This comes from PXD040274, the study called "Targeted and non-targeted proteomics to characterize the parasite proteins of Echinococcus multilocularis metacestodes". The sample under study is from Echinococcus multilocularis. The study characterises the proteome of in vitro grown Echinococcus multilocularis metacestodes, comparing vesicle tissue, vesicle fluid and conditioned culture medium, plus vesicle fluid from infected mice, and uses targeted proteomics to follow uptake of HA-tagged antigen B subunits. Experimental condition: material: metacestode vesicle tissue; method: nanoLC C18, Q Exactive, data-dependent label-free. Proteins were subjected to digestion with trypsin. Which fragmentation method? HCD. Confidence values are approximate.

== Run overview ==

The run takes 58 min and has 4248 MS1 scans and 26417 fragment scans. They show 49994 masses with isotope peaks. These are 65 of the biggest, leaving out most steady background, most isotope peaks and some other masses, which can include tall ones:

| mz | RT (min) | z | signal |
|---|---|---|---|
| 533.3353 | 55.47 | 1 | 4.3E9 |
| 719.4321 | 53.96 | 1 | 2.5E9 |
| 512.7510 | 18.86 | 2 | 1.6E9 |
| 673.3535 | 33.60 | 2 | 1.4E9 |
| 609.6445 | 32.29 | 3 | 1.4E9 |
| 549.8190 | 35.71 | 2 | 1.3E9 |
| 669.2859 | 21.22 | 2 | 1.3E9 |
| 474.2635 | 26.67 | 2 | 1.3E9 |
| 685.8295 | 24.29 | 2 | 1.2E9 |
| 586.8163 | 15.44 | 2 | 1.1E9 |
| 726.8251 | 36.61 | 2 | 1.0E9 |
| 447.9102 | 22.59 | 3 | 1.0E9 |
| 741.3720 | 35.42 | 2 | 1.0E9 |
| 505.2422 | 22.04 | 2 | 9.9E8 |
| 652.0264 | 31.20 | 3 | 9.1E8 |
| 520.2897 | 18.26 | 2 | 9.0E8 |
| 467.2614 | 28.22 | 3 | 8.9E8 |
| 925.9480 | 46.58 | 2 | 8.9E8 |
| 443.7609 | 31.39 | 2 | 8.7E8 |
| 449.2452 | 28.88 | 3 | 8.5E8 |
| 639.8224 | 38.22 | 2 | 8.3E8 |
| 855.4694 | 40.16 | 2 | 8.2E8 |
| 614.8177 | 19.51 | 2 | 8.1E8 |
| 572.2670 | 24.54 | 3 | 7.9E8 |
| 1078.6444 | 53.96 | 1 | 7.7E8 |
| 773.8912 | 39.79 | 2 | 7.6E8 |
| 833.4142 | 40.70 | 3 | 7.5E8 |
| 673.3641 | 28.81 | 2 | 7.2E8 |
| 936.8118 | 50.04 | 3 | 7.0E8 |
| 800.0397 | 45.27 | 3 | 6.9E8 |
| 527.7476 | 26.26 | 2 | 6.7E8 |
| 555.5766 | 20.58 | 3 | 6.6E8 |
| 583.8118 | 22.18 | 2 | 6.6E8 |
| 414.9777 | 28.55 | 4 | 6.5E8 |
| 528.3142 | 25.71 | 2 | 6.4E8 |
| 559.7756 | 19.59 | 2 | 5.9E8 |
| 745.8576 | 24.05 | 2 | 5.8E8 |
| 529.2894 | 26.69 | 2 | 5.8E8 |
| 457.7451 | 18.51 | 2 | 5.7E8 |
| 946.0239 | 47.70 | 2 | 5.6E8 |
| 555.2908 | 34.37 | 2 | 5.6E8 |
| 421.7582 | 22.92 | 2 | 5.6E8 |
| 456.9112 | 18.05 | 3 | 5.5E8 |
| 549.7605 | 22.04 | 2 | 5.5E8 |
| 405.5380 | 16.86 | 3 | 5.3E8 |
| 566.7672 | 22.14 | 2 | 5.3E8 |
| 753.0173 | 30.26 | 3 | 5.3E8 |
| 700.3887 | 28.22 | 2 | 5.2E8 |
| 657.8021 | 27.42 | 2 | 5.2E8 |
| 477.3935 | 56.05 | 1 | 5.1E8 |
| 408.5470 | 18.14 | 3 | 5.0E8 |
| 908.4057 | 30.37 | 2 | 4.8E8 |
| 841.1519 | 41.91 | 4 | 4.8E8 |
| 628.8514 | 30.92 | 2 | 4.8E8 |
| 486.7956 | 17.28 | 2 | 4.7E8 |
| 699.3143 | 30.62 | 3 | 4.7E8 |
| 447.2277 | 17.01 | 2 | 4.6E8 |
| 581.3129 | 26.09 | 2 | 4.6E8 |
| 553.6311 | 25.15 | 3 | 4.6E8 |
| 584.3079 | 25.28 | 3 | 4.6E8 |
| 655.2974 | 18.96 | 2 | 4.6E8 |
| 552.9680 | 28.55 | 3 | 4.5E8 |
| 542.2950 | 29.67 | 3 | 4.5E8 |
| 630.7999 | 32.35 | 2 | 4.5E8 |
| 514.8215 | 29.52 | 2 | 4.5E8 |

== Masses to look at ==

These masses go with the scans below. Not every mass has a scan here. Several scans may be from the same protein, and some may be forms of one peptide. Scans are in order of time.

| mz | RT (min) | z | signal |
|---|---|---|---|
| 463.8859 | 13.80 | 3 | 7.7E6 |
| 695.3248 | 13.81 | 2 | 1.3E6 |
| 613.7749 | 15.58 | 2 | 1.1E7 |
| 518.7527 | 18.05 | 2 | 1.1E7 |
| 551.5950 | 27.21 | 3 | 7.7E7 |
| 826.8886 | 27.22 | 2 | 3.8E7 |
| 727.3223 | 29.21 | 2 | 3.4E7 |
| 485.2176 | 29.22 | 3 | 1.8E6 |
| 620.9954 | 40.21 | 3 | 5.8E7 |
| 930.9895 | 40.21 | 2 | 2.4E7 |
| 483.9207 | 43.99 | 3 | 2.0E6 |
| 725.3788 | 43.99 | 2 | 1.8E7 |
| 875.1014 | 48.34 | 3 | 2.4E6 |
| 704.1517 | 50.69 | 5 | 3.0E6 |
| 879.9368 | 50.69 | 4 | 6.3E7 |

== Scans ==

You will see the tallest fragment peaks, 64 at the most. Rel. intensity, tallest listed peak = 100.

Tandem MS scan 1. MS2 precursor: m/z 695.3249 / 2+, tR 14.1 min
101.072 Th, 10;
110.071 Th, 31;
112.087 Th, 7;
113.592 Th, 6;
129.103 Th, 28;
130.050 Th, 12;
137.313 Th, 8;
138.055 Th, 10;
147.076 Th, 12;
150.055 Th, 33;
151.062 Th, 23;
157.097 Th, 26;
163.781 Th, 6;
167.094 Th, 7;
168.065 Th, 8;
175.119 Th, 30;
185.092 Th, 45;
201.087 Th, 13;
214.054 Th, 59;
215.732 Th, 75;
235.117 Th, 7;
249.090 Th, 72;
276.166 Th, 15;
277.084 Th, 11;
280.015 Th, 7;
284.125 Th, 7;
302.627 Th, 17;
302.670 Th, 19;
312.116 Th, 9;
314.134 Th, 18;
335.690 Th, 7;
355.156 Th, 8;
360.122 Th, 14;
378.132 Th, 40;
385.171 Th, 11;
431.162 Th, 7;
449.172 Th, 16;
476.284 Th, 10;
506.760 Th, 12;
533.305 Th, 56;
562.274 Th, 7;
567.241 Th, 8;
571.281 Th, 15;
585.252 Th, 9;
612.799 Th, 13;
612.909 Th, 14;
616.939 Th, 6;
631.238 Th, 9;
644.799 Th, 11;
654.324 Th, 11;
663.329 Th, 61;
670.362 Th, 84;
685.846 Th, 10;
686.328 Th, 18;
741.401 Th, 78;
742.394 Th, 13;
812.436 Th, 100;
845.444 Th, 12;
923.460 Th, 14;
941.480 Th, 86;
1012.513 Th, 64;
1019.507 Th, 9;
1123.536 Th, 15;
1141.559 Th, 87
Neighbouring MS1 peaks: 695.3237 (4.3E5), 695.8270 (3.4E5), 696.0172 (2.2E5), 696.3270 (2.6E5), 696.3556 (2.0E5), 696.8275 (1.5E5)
Proposed peptides:
* TM[Oxidation]EAEAAHGTVTR (very high)
Assignments:
ion	m/z
immonium H	110.071
immonium R-NH3	112.087
y1	175.119
b2-CH4SO	185.092
internal EA	201.087
b2	249.090
y2	276.166
internal M[Oxidation]E	277.084
b3-CH4SO	314.134
y6++	335.690
b3-H2O	360.122
b3	378.132
b4-CH4SO	385.171
b4-H2O	431.162
b4	449.172
y4	476.284
y10++	506.760
y5	533.305
y11-H2O++	562.274
y11++	571.281
b6-CH4SO	585.252
y12-CH4SO++	612.799
b6-H2O	631.238
y12++	644.799
prec-CH4SO++	663.329
y6	670.362
y7	741.401
y8	812.436
y9-H2O	923.460
y9	941.480
y10	1012.513
y11-H2O	1123.536
y11	1141.559

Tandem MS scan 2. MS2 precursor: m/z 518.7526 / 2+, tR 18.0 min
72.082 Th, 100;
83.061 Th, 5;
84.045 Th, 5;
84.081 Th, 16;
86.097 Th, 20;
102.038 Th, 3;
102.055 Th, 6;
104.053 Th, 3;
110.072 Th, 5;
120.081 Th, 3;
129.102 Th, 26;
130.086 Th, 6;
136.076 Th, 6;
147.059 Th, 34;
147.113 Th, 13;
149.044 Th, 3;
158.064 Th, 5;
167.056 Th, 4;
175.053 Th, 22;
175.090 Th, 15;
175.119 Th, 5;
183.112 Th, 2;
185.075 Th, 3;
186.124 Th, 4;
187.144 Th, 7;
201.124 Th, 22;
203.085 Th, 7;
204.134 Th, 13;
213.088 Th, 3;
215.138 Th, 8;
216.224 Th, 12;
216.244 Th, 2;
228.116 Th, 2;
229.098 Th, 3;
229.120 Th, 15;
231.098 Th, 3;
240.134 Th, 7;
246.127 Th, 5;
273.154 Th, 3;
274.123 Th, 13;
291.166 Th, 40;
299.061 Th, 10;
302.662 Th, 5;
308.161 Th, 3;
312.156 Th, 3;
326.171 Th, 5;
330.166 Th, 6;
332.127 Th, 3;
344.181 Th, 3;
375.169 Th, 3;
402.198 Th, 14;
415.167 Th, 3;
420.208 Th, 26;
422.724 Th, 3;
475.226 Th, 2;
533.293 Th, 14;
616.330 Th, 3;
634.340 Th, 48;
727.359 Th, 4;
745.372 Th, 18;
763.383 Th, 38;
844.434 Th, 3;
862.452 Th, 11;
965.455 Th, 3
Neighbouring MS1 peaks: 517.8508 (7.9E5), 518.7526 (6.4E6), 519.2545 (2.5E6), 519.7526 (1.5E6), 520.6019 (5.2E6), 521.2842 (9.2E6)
Proposed peptides:
* ACVETIESGK (very high)
Assignments:
ion	m/z
immonium V	72.082
immonium E-H2O	84.045
immonium K-NH3	84.081
immonium L/I	86.097
immonium E	102.055
y1-H2O	129.102
y1-NH3	130.086
a2	147.059
y1	147.113
b2	175.053
internal CV-CO	175.090
y2-H2O	186.124
internal TI-CO	187.144
internal VE-CO	201.124
internal CV	203.085
y2	204.134
internal ET-H2O	213.088
internal TI	215.138
internal VE	229.120
internal ET	231.098
a3	246.127
y3-H2O	273.154
b3	274.123
y3	291.166
internal VET-H2O	312.156
internal ETI-H2O	326.171
internal VET	330.166
internal CVE	332.127
internal ETI	344.181
y4-H2O	402.198
y4	420.208
y8-H2O++	422.724
y5	533.293
y6-H2O	616.330
y6	634.340
y7-H2O	745.372
y7	763.383
y8-H2O	844.434
y8	862.452
y9	965.455

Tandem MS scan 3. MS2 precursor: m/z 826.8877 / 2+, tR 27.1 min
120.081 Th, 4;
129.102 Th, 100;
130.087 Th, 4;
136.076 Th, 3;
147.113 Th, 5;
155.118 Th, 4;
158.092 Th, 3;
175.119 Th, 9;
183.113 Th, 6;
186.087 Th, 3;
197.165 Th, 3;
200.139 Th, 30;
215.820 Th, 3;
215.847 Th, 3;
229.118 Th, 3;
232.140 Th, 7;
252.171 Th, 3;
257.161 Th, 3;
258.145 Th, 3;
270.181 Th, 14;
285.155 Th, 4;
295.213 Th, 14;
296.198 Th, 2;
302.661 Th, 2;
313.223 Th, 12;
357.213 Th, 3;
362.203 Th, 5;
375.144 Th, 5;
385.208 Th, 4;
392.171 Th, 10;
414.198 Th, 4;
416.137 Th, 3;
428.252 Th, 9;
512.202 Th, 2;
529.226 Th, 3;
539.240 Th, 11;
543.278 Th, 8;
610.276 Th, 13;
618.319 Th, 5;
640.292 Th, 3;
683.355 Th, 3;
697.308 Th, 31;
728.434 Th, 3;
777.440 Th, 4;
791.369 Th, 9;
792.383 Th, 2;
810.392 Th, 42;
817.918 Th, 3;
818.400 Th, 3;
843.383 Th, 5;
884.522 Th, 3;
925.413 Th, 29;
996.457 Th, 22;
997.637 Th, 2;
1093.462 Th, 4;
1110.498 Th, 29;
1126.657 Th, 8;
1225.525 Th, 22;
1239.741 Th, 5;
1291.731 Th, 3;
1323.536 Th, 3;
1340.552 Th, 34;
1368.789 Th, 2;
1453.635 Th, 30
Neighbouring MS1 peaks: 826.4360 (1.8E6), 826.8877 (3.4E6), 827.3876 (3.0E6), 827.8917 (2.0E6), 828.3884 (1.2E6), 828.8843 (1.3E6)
Proposed peptides:
* AKLDDNADLSAFC[Carbamidomethyl]GR (very high)
Assignments:
ion	m/z
immonium F	120.081
y1-NH3	158.092
y1	175.119
b2-NH3	183.113
internal NA	186.087
b2	200.139
internal LD	229.118
y2	232.140
b3-H2O	295.213
b3-NH3	296.198
b3	313.223
internal KLD	357.213
y3-NH3	375.144
y3	392.171
internal NADL	414.198
b4	428.252
y4	539.240
b5	543.278
y5	610.276
b6-NH3	640.292
y6	697.308
y14++	791.369
y7-H2O	792.383
y7	810.392
b8	843.383
y8	925.413
y9	996.457
y10-NH3	1093.462
y10	1110.498
y11	1225.525
y12-NH3	1323.536
y12	1340.552
y13	1453.635

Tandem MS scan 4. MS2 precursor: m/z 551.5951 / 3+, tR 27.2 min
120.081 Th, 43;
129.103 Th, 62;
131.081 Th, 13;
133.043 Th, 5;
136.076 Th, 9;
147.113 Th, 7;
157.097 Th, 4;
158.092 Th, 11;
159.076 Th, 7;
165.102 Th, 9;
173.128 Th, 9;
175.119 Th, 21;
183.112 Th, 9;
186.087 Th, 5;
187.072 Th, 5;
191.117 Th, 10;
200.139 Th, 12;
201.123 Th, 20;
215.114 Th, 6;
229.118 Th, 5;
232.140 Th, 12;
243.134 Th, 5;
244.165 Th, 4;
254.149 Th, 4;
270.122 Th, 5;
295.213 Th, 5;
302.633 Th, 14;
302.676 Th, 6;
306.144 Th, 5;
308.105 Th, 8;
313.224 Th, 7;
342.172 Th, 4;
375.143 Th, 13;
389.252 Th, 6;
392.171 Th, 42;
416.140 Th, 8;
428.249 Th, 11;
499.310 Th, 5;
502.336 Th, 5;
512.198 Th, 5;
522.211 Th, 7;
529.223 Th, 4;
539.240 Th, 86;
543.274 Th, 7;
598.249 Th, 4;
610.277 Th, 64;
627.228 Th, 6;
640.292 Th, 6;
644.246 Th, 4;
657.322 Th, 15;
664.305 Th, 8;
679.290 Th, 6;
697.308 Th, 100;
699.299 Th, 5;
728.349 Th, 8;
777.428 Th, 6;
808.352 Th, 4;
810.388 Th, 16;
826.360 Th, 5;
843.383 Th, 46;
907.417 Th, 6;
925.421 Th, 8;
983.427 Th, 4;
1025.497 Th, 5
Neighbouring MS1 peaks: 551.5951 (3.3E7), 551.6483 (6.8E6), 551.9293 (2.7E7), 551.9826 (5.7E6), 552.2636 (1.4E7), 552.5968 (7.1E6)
Same neutral mass as scan 3, at another charge and at about the same time. The peaks in common include scan 3's y1, y2, y3, y4, y5, y6, y7 and y8.
Proposed peptides:
* AKLDDNADLSAFC[Carbamidomethyl]GR (very high)
Assignments:
ion	m/z
immonium F	120.081
internal SA-CO	131.081
immonium C(cam)	133.043
y1-NH3	158.092
internal SA	159.076
internal LS-CO	173.128
y1	175.119
b2-NH3	183.112
internal NA	186.087
internal AD	187.072
b2	200.139
internal LS	201.123
y2-NH3	215.114
internal LD	229.118
y2	232.140
y4++	270.122
b3-H2O	295.213
internal SAF	306.144
internal FC[Carbamidomethyl]	308.105
b3	313.224
y3-NH3	375.143
y3	392.171
internal DDNA	416.140
b4	428.249
y4-NH3	522.211
y4	539.240
b5	543.274
y5	610.277
b6-NH3	640.292
b6	657.322
y6-H2O	679.290
y6	697.308
b7	728.349
y7	810.388
b8-NH3	826.360
b8	843.383
y8-H2O	907.417
y8	925.421
b10-H2O	1025.497

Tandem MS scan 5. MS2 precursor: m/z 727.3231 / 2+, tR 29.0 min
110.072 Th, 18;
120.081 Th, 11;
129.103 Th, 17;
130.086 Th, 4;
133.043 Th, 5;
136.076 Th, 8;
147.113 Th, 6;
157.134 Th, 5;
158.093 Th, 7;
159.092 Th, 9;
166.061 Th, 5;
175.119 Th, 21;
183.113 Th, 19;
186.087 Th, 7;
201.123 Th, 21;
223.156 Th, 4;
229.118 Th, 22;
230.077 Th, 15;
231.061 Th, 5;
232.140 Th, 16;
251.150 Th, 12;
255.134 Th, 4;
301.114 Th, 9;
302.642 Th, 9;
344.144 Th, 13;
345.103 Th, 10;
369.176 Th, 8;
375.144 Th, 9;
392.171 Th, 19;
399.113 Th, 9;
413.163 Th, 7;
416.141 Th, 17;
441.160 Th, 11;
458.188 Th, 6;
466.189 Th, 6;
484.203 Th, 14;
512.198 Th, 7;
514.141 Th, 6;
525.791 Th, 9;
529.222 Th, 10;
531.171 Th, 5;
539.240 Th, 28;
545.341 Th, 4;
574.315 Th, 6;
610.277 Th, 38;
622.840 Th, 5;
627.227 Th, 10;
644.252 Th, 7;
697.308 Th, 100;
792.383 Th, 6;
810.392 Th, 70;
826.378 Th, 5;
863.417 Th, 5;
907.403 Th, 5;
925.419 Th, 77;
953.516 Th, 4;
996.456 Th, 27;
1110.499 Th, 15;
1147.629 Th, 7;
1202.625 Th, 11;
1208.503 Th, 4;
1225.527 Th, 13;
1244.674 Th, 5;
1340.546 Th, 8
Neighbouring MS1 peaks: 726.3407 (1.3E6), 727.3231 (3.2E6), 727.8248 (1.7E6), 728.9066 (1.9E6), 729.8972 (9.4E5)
Relative to scan 3, this peptide measures about 199.13 Da lighter. The peaks in common include scan 3's y5, y6, y7, y8, y9, y10, y11 and y12. Moved by the same mass: that scan's b4 to 229.118 (b2 here), b5 to 344.144 (b3 here), b8 to 644.252 (b6 here).
Proposed peptides:
* LDDNADLSAFC[Carbamidomethyl]GR (very high)
Assignments:
ion	m/z
immonium F	120.081
immonium C(cam)	133.043
y1-NH3	158.093
y1	175.119
internal NA	186.087
a2	201.123
b2	229.118
internal DN	230.077
internal DD	231.061
y2	232.140
internal DNA	301.114
b3	344.144
internal DDN	345.103
y3-NH3	375.144
y3	392.171
internal DDNA	416.141
b4-NH3	441.160
b4	458.188
b5-NH3	512.198
b5	529.222
y4	539.240
y5	610.277
b6-NH3	627.227
b6	644.252
y6	697.308
y7-H2O	792.383
y7	810.392
y8-H2O	907.403
y8	925.419
y9	996.456
y10	1110.499
y11-NH3	1208.503
y11	1225.527
y12	1340.546

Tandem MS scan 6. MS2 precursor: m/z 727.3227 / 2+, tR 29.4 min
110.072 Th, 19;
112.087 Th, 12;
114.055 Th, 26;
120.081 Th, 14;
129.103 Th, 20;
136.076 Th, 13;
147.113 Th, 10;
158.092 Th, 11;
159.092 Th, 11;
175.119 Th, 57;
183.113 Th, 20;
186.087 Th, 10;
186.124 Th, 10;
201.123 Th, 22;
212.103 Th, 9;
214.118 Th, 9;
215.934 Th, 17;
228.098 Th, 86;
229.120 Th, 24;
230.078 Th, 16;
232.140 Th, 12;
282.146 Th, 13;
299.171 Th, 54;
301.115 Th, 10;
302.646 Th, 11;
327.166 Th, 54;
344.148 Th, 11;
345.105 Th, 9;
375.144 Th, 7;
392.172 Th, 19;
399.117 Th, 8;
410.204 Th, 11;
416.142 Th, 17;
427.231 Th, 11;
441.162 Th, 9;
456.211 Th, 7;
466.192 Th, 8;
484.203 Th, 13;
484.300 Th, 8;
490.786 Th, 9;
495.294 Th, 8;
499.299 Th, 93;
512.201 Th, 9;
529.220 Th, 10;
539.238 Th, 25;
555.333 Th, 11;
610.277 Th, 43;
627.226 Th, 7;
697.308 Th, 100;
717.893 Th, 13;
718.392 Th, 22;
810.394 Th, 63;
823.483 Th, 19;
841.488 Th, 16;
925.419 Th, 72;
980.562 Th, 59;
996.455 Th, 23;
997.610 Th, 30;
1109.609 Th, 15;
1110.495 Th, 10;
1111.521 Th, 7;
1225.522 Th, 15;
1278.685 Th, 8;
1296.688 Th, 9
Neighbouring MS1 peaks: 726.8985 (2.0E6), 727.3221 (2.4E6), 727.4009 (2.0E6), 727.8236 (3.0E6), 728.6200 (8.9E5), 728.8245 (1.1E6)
Same precursor as scan 5 and at about the same time. Recurring here: that scan's y4, y5, y6, y7, y8, y9, y10 and y11.
Proposed peptides:
* LDDNADLSAFC[Carbamidomethyl]GR (very high)
Assignments:
ion	m/z
immonium R-NH3	112.087
immonium F	120.081
y1-NH3	158.092
y1	175.119
internal NA	186.087
a2	201.123
b2	229.120
internal DN	230.078
y2	232.140
internal DNA	301.115
b3	344.148
internal DDN	345.105
y3-NH3	375.144
y3	392.172
internal DDNA	416.142
b4-NH3	441.162
b5-NH3	512.201
b5	529.220
y4	539.238
y5	610.277
b6-NH3	627.226
y6	697.308
y7	810.394
y8	925.419
y9	996.455
y10	1110.495
y11	1225.522

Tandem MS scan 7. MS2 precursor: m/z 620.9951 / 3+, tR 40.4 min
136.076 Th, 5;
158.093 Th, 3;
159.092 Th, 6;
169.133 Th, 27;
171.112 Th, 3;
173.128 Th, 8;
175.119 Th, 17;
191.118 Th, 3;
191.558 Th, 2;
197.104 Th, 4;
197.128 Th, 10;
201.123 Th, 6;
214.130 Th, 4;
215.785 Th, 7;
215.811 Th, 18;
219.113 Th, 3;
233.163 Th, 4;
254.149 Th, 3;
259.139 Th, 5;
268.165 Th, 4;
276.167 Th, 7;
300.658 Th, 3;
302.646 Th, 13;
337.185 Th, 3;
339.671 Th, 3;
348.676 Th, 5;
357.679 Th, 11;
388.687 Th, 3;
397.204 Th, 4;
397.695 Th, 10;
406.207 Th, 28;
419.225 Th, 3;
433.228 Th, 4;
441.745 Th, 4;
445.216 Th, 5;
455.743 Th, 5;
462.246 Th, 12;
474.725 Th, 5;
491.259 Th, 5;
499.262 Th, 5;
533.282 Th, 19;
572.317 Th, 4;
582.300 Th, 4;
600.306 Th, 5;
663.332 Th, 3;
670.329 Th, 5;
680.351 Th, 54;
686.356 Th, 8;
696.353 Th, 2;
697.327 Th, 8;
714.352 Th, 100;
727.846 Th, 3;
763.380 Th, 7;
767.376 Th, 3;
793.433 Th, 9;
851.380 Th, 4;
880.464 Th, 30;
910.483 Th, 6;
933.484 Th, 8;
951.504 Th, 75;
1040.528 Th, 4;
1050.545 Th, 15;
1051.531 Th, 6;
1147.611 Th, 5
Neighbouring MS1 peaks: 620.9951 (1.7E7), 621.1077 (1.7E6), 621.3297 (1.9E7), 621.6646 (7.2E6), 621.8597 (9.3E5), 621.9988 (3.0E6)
Proposed peptides:
* GRPTSTNPVASIFAWTR (very high)
Assignments:
ion	m/z
y1-NH3	158.093
immonium W	159.092
internal PV-CO	169.133
internal VA	171.112
internal SI-CO	173.128
y1	175.119
internal FA-CO	191.118
b2-NH3	197.104
internal PV	197.128
internal SI	201.123
b2	214.130
internal FA	219.113
y2-NH3	259.139
internal PVA	268.165
y2	276.167
b6++	300.658
b7-H2O++	348.676
b7++	357.679
b8-H2O++	397.204
b8-NH3++	397.695
b8++	406.207
internal ASIF	419.225
y3-NH3	445.216
b9++	455.743
y3	462.246
b10++	491.259
b5	499.262
y4	533.282
a6	572.317
b6-H2O	582.300
b6	600.306
y5	680.351
a7	686.356
b7-NH3	697.327
b7	714.352
y6	793.433
y7	880.464
y8	951.504

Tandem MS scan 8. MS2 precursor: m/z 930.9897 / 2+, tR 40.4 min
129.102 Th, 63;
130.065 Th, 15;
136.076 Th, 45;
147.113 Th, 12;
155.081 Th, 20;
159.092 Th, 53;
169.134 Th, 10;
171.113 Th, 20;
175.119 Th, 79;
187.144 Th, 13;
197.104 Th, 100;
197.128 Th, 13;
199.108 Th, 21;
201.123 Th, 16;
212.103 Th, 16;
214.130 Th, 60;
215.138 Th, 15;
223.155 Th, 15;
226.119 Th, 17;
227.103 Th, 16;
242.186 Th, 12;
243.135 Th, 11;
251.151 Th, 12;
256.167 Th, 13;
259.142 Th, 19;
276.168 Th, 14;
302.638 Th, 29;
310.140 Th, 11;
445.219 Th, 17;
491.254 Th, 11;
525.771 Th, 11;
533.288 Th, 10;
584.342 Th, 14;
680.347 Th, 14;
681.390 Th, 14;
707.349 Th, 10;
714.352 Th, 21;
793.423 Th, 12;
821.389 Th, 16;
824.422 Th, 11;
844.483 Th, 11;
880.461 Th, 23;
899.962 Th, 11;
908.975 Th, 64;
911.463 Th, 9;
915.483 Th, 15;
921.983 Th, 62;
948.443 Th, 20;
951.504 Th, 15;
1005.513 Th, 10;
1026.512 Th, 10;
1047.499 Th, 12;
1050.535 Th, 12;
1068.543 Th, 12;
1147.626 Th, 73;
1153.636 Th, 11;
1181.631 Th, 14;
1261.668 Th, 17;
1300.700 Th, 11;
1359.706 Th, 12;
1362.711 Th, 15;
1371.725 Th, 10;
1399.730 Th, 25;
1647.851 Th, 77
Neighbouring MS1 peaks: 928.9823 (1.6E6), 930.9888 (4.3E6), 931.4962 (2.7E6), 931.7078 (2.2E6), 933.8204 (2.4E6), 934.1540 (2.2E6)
The same neutral mass as scan 7, at another charge and at about the same time. Shared peaks include scan 7's b10++, y1, y2, y4, y5, y6, y7 and y8.
Proposed peptides:
* GRPTSTNPVASIFAWTR (very high)
Assignments:
ion	m/z
immonium W	159.092
internal PV-CO	169.134
internal VA	171.113
y1	175.119
b2-NH3	197.104
internal PV	197.128
internal PT	199.108
internal SI	201.123
internal NP	212.103
b2	214.130
y2-NH3	259.142
y2	276.168
y3-NH3	445.219
b10++	491.254
b11-H2O++	525.771
y4	533.288
y5	680.347
b7	714.352
y6	793.423
y15++	824.422
y7	880.461
prec-H2O++	921.983
y8	951.504
b11-H2O	1050.535
b11	1068.543
y10	1147.626
a12	1153.636
b12	1181.631
y11	1261.668
y12	1362.711
b14	1399.730
y15	1647.851

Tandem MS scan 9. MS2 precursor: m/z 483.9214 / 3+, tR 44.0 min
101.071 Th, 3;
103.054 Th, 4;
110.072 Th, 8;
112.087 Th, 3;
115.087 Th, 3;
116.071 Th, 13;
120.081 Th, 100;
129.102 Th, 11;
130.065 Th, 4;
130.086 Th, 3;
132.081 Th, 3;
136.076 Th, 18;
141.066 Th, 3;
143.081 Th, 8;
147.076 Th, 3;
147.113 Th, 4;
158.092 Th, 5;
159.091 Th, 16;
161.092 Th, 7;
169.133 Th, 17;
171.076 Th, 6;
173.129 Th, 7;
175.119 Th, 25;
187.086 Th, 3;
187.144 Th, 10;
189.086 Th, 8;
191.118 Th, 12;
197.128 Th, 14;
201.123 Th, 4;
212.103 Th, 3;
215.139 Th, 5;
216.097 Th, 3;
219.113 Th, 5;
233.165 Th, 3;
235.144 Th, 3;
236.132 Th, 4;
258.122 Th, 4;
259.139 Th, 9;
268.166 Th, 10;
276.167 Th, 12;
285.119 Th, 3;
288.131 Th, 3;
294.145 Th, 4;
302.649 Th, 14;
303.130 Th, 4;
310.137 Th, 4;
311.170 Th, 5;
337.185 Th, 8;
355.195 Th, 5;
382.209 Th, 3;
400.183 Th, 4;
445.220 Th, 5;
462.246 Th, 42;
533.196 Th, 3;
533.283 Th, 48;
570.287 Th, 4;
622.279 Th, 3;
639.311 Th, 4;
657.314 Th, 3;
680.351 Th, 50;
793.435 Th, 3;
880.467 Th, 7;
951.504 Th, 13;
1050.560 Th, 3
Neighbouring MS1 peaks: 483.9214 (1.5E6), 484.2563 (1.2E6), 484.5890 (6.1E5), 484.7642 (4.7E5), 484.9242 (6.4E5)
Against scan 7, this peptide measures about 411.22 Da lighter. The peaks in common include scan 7's y1, y2, y3, y4, y5, y6, y7 and y8. Shifted by that mass: scan 7's b6 to 189.086 (b2 here), b7 to 303.130 (b3 here).
Proposed peptides:
* STNPVASIFAWTR (very high)
Assignments:
ion	m/z
immonium R-NH3	112.087
immonium F	120.081
y1-NH3	158.092
immonium W	159.091
a2	161.092
internal PV-CO	169.133
b2-H2O	171.076
internal SI-CO	173.129
y1	175.119
b2	189.086
internal FA-CO	191.118
internal PV	197.128
internal SI	201.123
internal NP	212.103
internal TN	216.097
internal FA	219.113
internal AW	258.122
y2-NH3	259.139
internal PVA	268.166
y2	276.167
b3-H2O	285.119
b3	303.130
internal NPV	311.170
internal PVAS	355.195
internal NPVA	382.209
b4	400.183
y3-NH3	445.220
y3	462.246
y4	533.283
b6	570.287
b7-H2O	639.311
b7	657.314
y5	680.351
y6	793.435
y7	880.467
y8	951.504

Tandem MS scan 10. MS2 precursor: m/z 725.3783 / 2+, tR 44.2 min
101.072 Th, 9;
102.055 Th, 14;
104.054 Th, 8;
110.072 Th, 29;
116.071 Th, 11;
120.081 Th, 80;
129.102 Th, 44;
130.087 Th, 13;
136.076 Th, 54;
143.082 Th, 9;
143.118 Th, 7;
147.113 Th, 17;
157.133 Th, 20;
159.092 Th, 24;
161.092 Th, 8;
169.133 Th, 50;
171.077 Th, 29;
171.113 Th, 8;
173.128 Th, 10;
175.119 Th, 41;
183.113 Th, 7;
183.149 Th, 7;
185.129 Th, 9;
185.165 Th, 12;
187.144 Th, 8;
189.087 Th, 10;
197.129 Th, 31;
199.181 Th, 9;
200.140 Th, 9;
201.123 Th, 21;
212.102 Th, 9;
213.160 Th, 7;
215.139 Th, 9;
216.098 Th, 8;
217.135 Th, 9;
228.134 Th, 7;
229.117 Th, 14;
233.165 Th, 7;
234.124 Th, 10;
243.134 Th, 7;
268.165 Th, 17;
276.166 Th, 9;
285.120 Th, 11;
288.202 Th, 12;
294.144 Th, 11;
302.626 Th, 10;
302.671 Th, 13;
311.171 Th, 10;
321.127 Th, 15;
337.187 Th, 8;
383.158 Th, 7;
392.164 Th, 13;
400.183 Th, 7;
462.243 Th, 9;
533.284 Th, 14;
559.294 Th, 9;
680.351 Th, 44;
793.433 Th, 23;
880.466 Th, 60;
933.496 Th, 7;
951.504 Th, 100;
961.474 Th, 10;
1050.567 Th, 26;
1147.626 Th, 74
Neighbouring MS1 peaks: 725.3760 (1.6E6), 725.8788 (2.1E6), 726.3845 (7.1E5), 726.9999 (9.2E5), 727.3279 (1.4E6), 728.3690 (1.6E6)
The same neutral mass as scan 9, at another charge and at about the same time. Shared peaks include scan 9's y1, y2, y3, y4, y5, y6, y7 and y8.
Proposed peptides:
* STNPVASIFAWTR (very high)
Assignments:
ion	m/z
immonium F	120.081
internal VA-CO	143.118
immonium W	159.092
a2	161.092
internal PV-CO	169.133
b2-H2O	171.077
internal VA	171.113
internal SI-CO	173.128
y1	175.119
internal SI-H2O	183.113
b2	189.087
internal PV	197.129
internal SI	201.123
internal NP	212.102
internal TN	216.098
internal PVA	268.165
y2	276.166
b3-H2O	285.120
internal NPV	311.171
b4-NH3	383.158
b4	400.183
y3	462.243
y4	533.284
y5	680.351
y6	793.433
y7	880.466
y8-H2O	933.496
y8	951.504
y9	1050.567
y10	1147.626

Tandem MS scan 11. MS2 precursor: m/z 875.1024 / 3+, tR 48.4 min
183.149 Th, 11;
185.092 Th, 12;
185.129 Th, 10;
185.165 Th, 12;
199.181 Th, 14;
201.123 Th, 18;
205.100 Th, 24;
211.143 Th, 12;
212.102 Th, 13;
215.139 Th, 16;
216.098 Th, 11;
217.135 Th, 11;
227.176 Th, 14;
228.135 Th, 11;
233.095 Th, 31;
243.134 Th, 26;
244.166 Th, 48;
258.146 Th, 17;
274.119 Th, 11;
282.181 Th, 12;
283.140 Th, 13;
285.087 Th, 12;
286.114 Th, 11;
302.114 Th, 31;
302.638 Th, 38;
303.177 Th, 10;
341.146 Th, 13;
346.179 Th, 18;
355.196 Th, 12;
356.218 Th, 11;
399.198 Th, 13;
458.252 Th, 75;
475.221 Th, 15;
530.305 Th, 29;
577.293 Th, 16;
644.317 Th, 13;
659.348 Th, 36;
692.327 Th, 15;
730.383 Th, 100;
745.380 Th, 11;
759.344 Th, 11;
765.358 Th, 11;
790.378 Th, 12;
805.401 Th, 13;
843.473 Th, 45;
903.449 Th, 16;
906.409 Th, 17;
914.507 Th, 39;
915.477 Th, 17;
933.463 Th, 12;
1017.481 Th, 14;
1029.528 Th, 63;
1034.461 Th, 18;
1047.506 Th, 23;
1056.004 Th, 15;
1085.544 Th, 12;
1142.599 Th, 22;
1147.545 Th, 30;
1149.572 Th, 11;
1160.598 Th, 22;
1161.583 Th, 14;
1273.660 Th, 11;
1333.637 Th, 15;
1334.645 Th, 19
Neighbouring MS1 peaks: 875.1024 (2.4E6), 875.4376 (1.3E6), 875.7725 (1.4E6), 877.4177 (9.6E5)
Proposed peptides:
* SAKPDQYLNTTDFLDAIAENLQR (very high)
Assignments:
ion	m/z
y2	303.177
internal PDQ	341.146
y4	530.305
y5	659.348
y6	730.383
b7	790.378
y7	843.473
b8	903.449
y8	914.507
b9	1017.481
y9	1029.528
b19++	1047.506
y10	1142.599
b12	1334.645

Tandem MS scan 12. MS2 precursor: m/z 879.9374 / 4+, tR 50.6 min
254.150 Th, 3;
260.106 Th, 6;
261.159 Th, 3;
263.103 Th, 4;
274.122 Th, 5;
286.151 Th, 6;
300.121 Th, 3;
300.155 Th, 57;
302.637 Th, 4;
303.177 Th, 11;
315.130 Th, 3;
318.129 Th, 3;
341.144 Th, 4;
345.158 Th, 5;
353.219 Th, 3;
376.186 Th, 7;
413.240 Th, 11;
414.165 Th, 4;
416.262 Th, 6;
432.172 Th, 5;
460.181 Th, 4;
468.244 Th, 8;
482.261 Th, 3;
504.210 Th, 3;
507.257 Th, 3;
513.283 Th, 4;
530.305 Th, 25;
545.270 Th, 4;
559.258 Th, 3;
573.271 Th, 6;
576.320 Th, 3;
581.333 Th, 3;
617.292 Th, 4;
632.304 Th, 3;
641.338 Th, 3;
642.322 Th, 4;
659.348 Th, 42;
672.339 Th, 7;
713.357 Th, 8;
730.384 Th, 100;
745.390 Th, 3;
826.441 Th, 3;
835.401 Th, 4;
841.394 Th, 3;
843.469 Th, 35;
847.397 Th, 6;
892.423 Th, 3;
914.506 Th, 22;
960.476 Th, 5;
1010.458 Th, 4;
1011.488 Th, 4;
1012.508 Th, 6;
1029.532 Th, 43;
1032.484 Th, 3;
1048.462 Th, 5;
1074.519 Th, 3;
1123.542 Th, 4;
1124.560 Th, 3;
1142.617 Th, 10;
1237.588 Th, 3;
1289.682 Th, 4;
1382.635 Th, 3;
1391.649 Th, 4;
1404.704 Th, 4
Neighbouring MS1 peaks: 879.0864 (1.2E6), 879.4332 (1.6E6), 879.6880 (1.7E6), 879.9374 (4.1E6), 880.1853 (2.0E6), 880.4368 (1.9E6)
Proposed peptides:
* DLALC[Carbamidomethyl]VYGSAKPDQYLNTTDFLDAIAENLQR via the M+2 peak (very high)
Assignments:
ion	m/z
internal C[Carbamidomethyl]V	260.106
internal FL	261.159
internal DF	263.103
internal LC[Carbamidomethyl]	274.122
y2-NH3	286.151
internal TTD-H2O	300.121
b3	300.155
y2	303.177
internal AEN	315.130
internal TTD	318.129
internal PDQ	341.144
internal ALC[Carbamidomethyl]	345.158
internal DFL	376.186
b4	413.240
y3	416.262
internal NTTD	432.172
internal PDQY	504.210
y4-NH3	513.283
y4	530.305
b5	573.271
internal PDQYL	617.292
y5-H2O	641.338
y5-NH3	642.322
y5	659.348
b6	672.339
y6-NH3	713.357
y6	730.384
y7-NH3	826.441
b7	835.401
b15++	841.394
y7	843.469
b8	892.423
y8	914.506
y9-NH3	1012.508
y9	1029.532
b10-H2O	1032.484
y10	1142.617
y11	1289.682
y12	1404.704

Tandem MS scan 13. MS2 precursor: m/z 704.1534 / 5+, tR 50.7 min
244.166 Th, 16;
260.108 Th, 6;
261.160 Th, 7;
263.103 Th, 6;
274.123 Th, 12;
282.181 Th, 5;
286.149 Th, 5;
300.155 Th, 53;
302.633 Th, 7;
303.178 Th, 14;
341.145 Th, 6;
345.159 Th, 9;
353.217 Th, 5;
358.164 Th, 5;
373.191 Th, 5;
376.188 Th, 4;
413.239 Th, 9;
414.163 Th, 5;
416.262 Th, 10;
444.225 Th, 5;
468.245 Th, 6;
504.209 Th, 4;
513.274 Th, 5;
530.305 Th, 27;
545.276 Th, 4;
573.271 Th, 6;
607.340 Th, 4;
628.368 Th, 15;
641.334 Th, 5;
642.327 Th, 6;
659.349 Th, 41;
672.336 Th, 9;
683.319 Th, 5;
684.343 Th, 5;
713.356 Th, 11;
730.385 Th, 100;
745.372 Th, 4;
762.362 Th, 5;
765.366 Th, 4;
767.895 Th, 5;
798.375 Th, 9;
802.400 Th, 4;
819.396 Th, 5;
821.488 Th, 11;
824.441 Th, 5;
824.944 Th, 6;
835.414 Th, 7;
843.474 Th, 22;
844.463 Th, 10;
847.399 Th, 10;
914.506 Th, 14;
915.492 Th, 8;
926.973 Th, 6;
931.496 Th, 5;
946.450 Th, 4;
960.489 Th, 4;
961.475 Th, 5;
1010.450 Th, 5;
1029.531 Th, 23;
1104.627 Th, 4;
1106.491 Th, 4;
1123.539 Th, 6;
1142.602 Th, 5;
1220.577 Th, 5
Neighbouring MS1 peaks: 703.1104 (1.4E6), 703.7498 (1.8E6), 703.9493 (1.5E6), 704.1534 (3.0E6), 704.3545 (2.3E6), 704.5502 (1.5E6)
Proposed peptides:
* DLALC[Carbamidomethyl]VYGSAKPDQYLNTTDFLDAIAENLQR via the M+2 peak (high)
Assignments:
ion	m/z
internal C[Carbamidomethyl]V	260.108
internal FL	261.160
internal DF	263.103
internal LC[Carbamidomethyl]	274.123
y2-NH3	286.149
b3	300.155
y2	303.178
internal PDQ	341.145
internal ALC[Carbamidomethyl]	345.159
internal LC[Carbamidomethyl]V	373.191
internal DFL	376.188
b4	413.239
y3	416.262
internal ALC[Carbamidomethyl]V	444.225
internal PDQY	504.209
y4-NH3	513.274
y4	530.305
a5	545.276
b5	573.271
y5-H2O	641.334
y5-NH3	642.327
y5	659.349
b6	672.336
y6-NH3	713.356
y6	730.385
y7	843.474
y8	914.506
b17-NH3++	946.450
y9	1029.531
y10	1142.602

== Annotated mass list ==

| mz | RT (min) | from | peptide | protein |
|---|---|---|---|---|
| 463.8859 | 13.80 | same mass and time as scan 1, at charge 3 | TM[Oxidation]EAEAAHGTVTR | Isocitrate dehydrogenase [NADP] (A0A068YDW6) |
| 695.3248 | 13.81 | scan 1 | TM[Oxidation]EAEAAHGTVTR | Isocitrate dehydrogenase [NADP] (A0A068YDW6) |
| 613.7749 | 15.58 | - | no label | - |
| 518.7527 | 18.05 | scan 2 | ACVETIESGK | Isocitrate dehydrogenase [NADP] (A0A068YDW6) |
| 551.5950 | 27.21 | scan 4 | AKLDDNADLSAFC[Carbamidomethyl]GR | Isocitrate dehydrogenase [NADP] (A0A068YDW6) |
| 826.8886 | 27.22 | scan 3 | AKLDDNADLSAFC[Carbamidomethyl]GR | Isocitrate dehydrogenase [NADP] (A0A068YDW6) |
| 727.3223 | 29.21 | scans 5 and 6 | LDDNADLSAFC[Carbamidomethyl]GR | Isocitrate dehydrogenase [NADP] (A0A068YDW6) |
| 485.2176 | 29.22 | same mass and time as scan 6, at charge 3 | LDDNADLSAFC[Carbamidomethyl]GR | Isocitrate dehydrogenase [NADP] (A0A068YDW6) |
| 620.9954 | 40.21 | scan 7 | GRPTSTNPVASIFAWTR | Isocitrate dehydrogenase [NADP] (A0A068YDW6) |
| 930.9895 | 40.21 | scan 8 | GRPTSTNPVASIFAWTR | Isocitrate dehydrogenase [NADP] (A0A068YDW6) |
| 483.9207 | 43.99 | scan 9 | STNPVASIFAWTR | Isocitrate dehydrogenase [NADP] (A0A068YDW6) |
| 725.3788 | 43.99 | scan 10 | STNPVASIFAWTR | Isocitrate dehydrogenase [NADP] (A0A068YDW6) |
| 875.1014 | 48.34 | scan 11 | SAKPDQYLNTTDFLDAIAENLQR | Isocitrate dehydrogenase [NADP] (A0A068YDW6) |
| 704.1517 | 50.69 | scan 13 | DLALC[Carbamidomethyl]VYGSAKPDQYLNTTDFLDAIAENLQR via the M+2 peak | Isocitrate dehydrogenase [NADP] (A0A068YDW6) |
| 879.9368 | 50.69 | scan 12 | DLALC[Carbamidomethyl]VYGSAKPDQYLNTTDFLDAIAENLQR via the M+2 peak | Isocitrate dehydrogenase [NADP] (A0A068YDW6) |

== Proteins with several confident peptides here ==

- Scans 1, 2, 3, 4, 5, 6, 7, 8, 9, 10, 11, 12 and 13: 8 peptides of Isocitrate dehydrogenase [NADP] (EmuJ_001068500, A0A068YDW6). These scans cover residues 312-324, 332-348, 354-368, 372-381 and 385-415 of its 419 residues.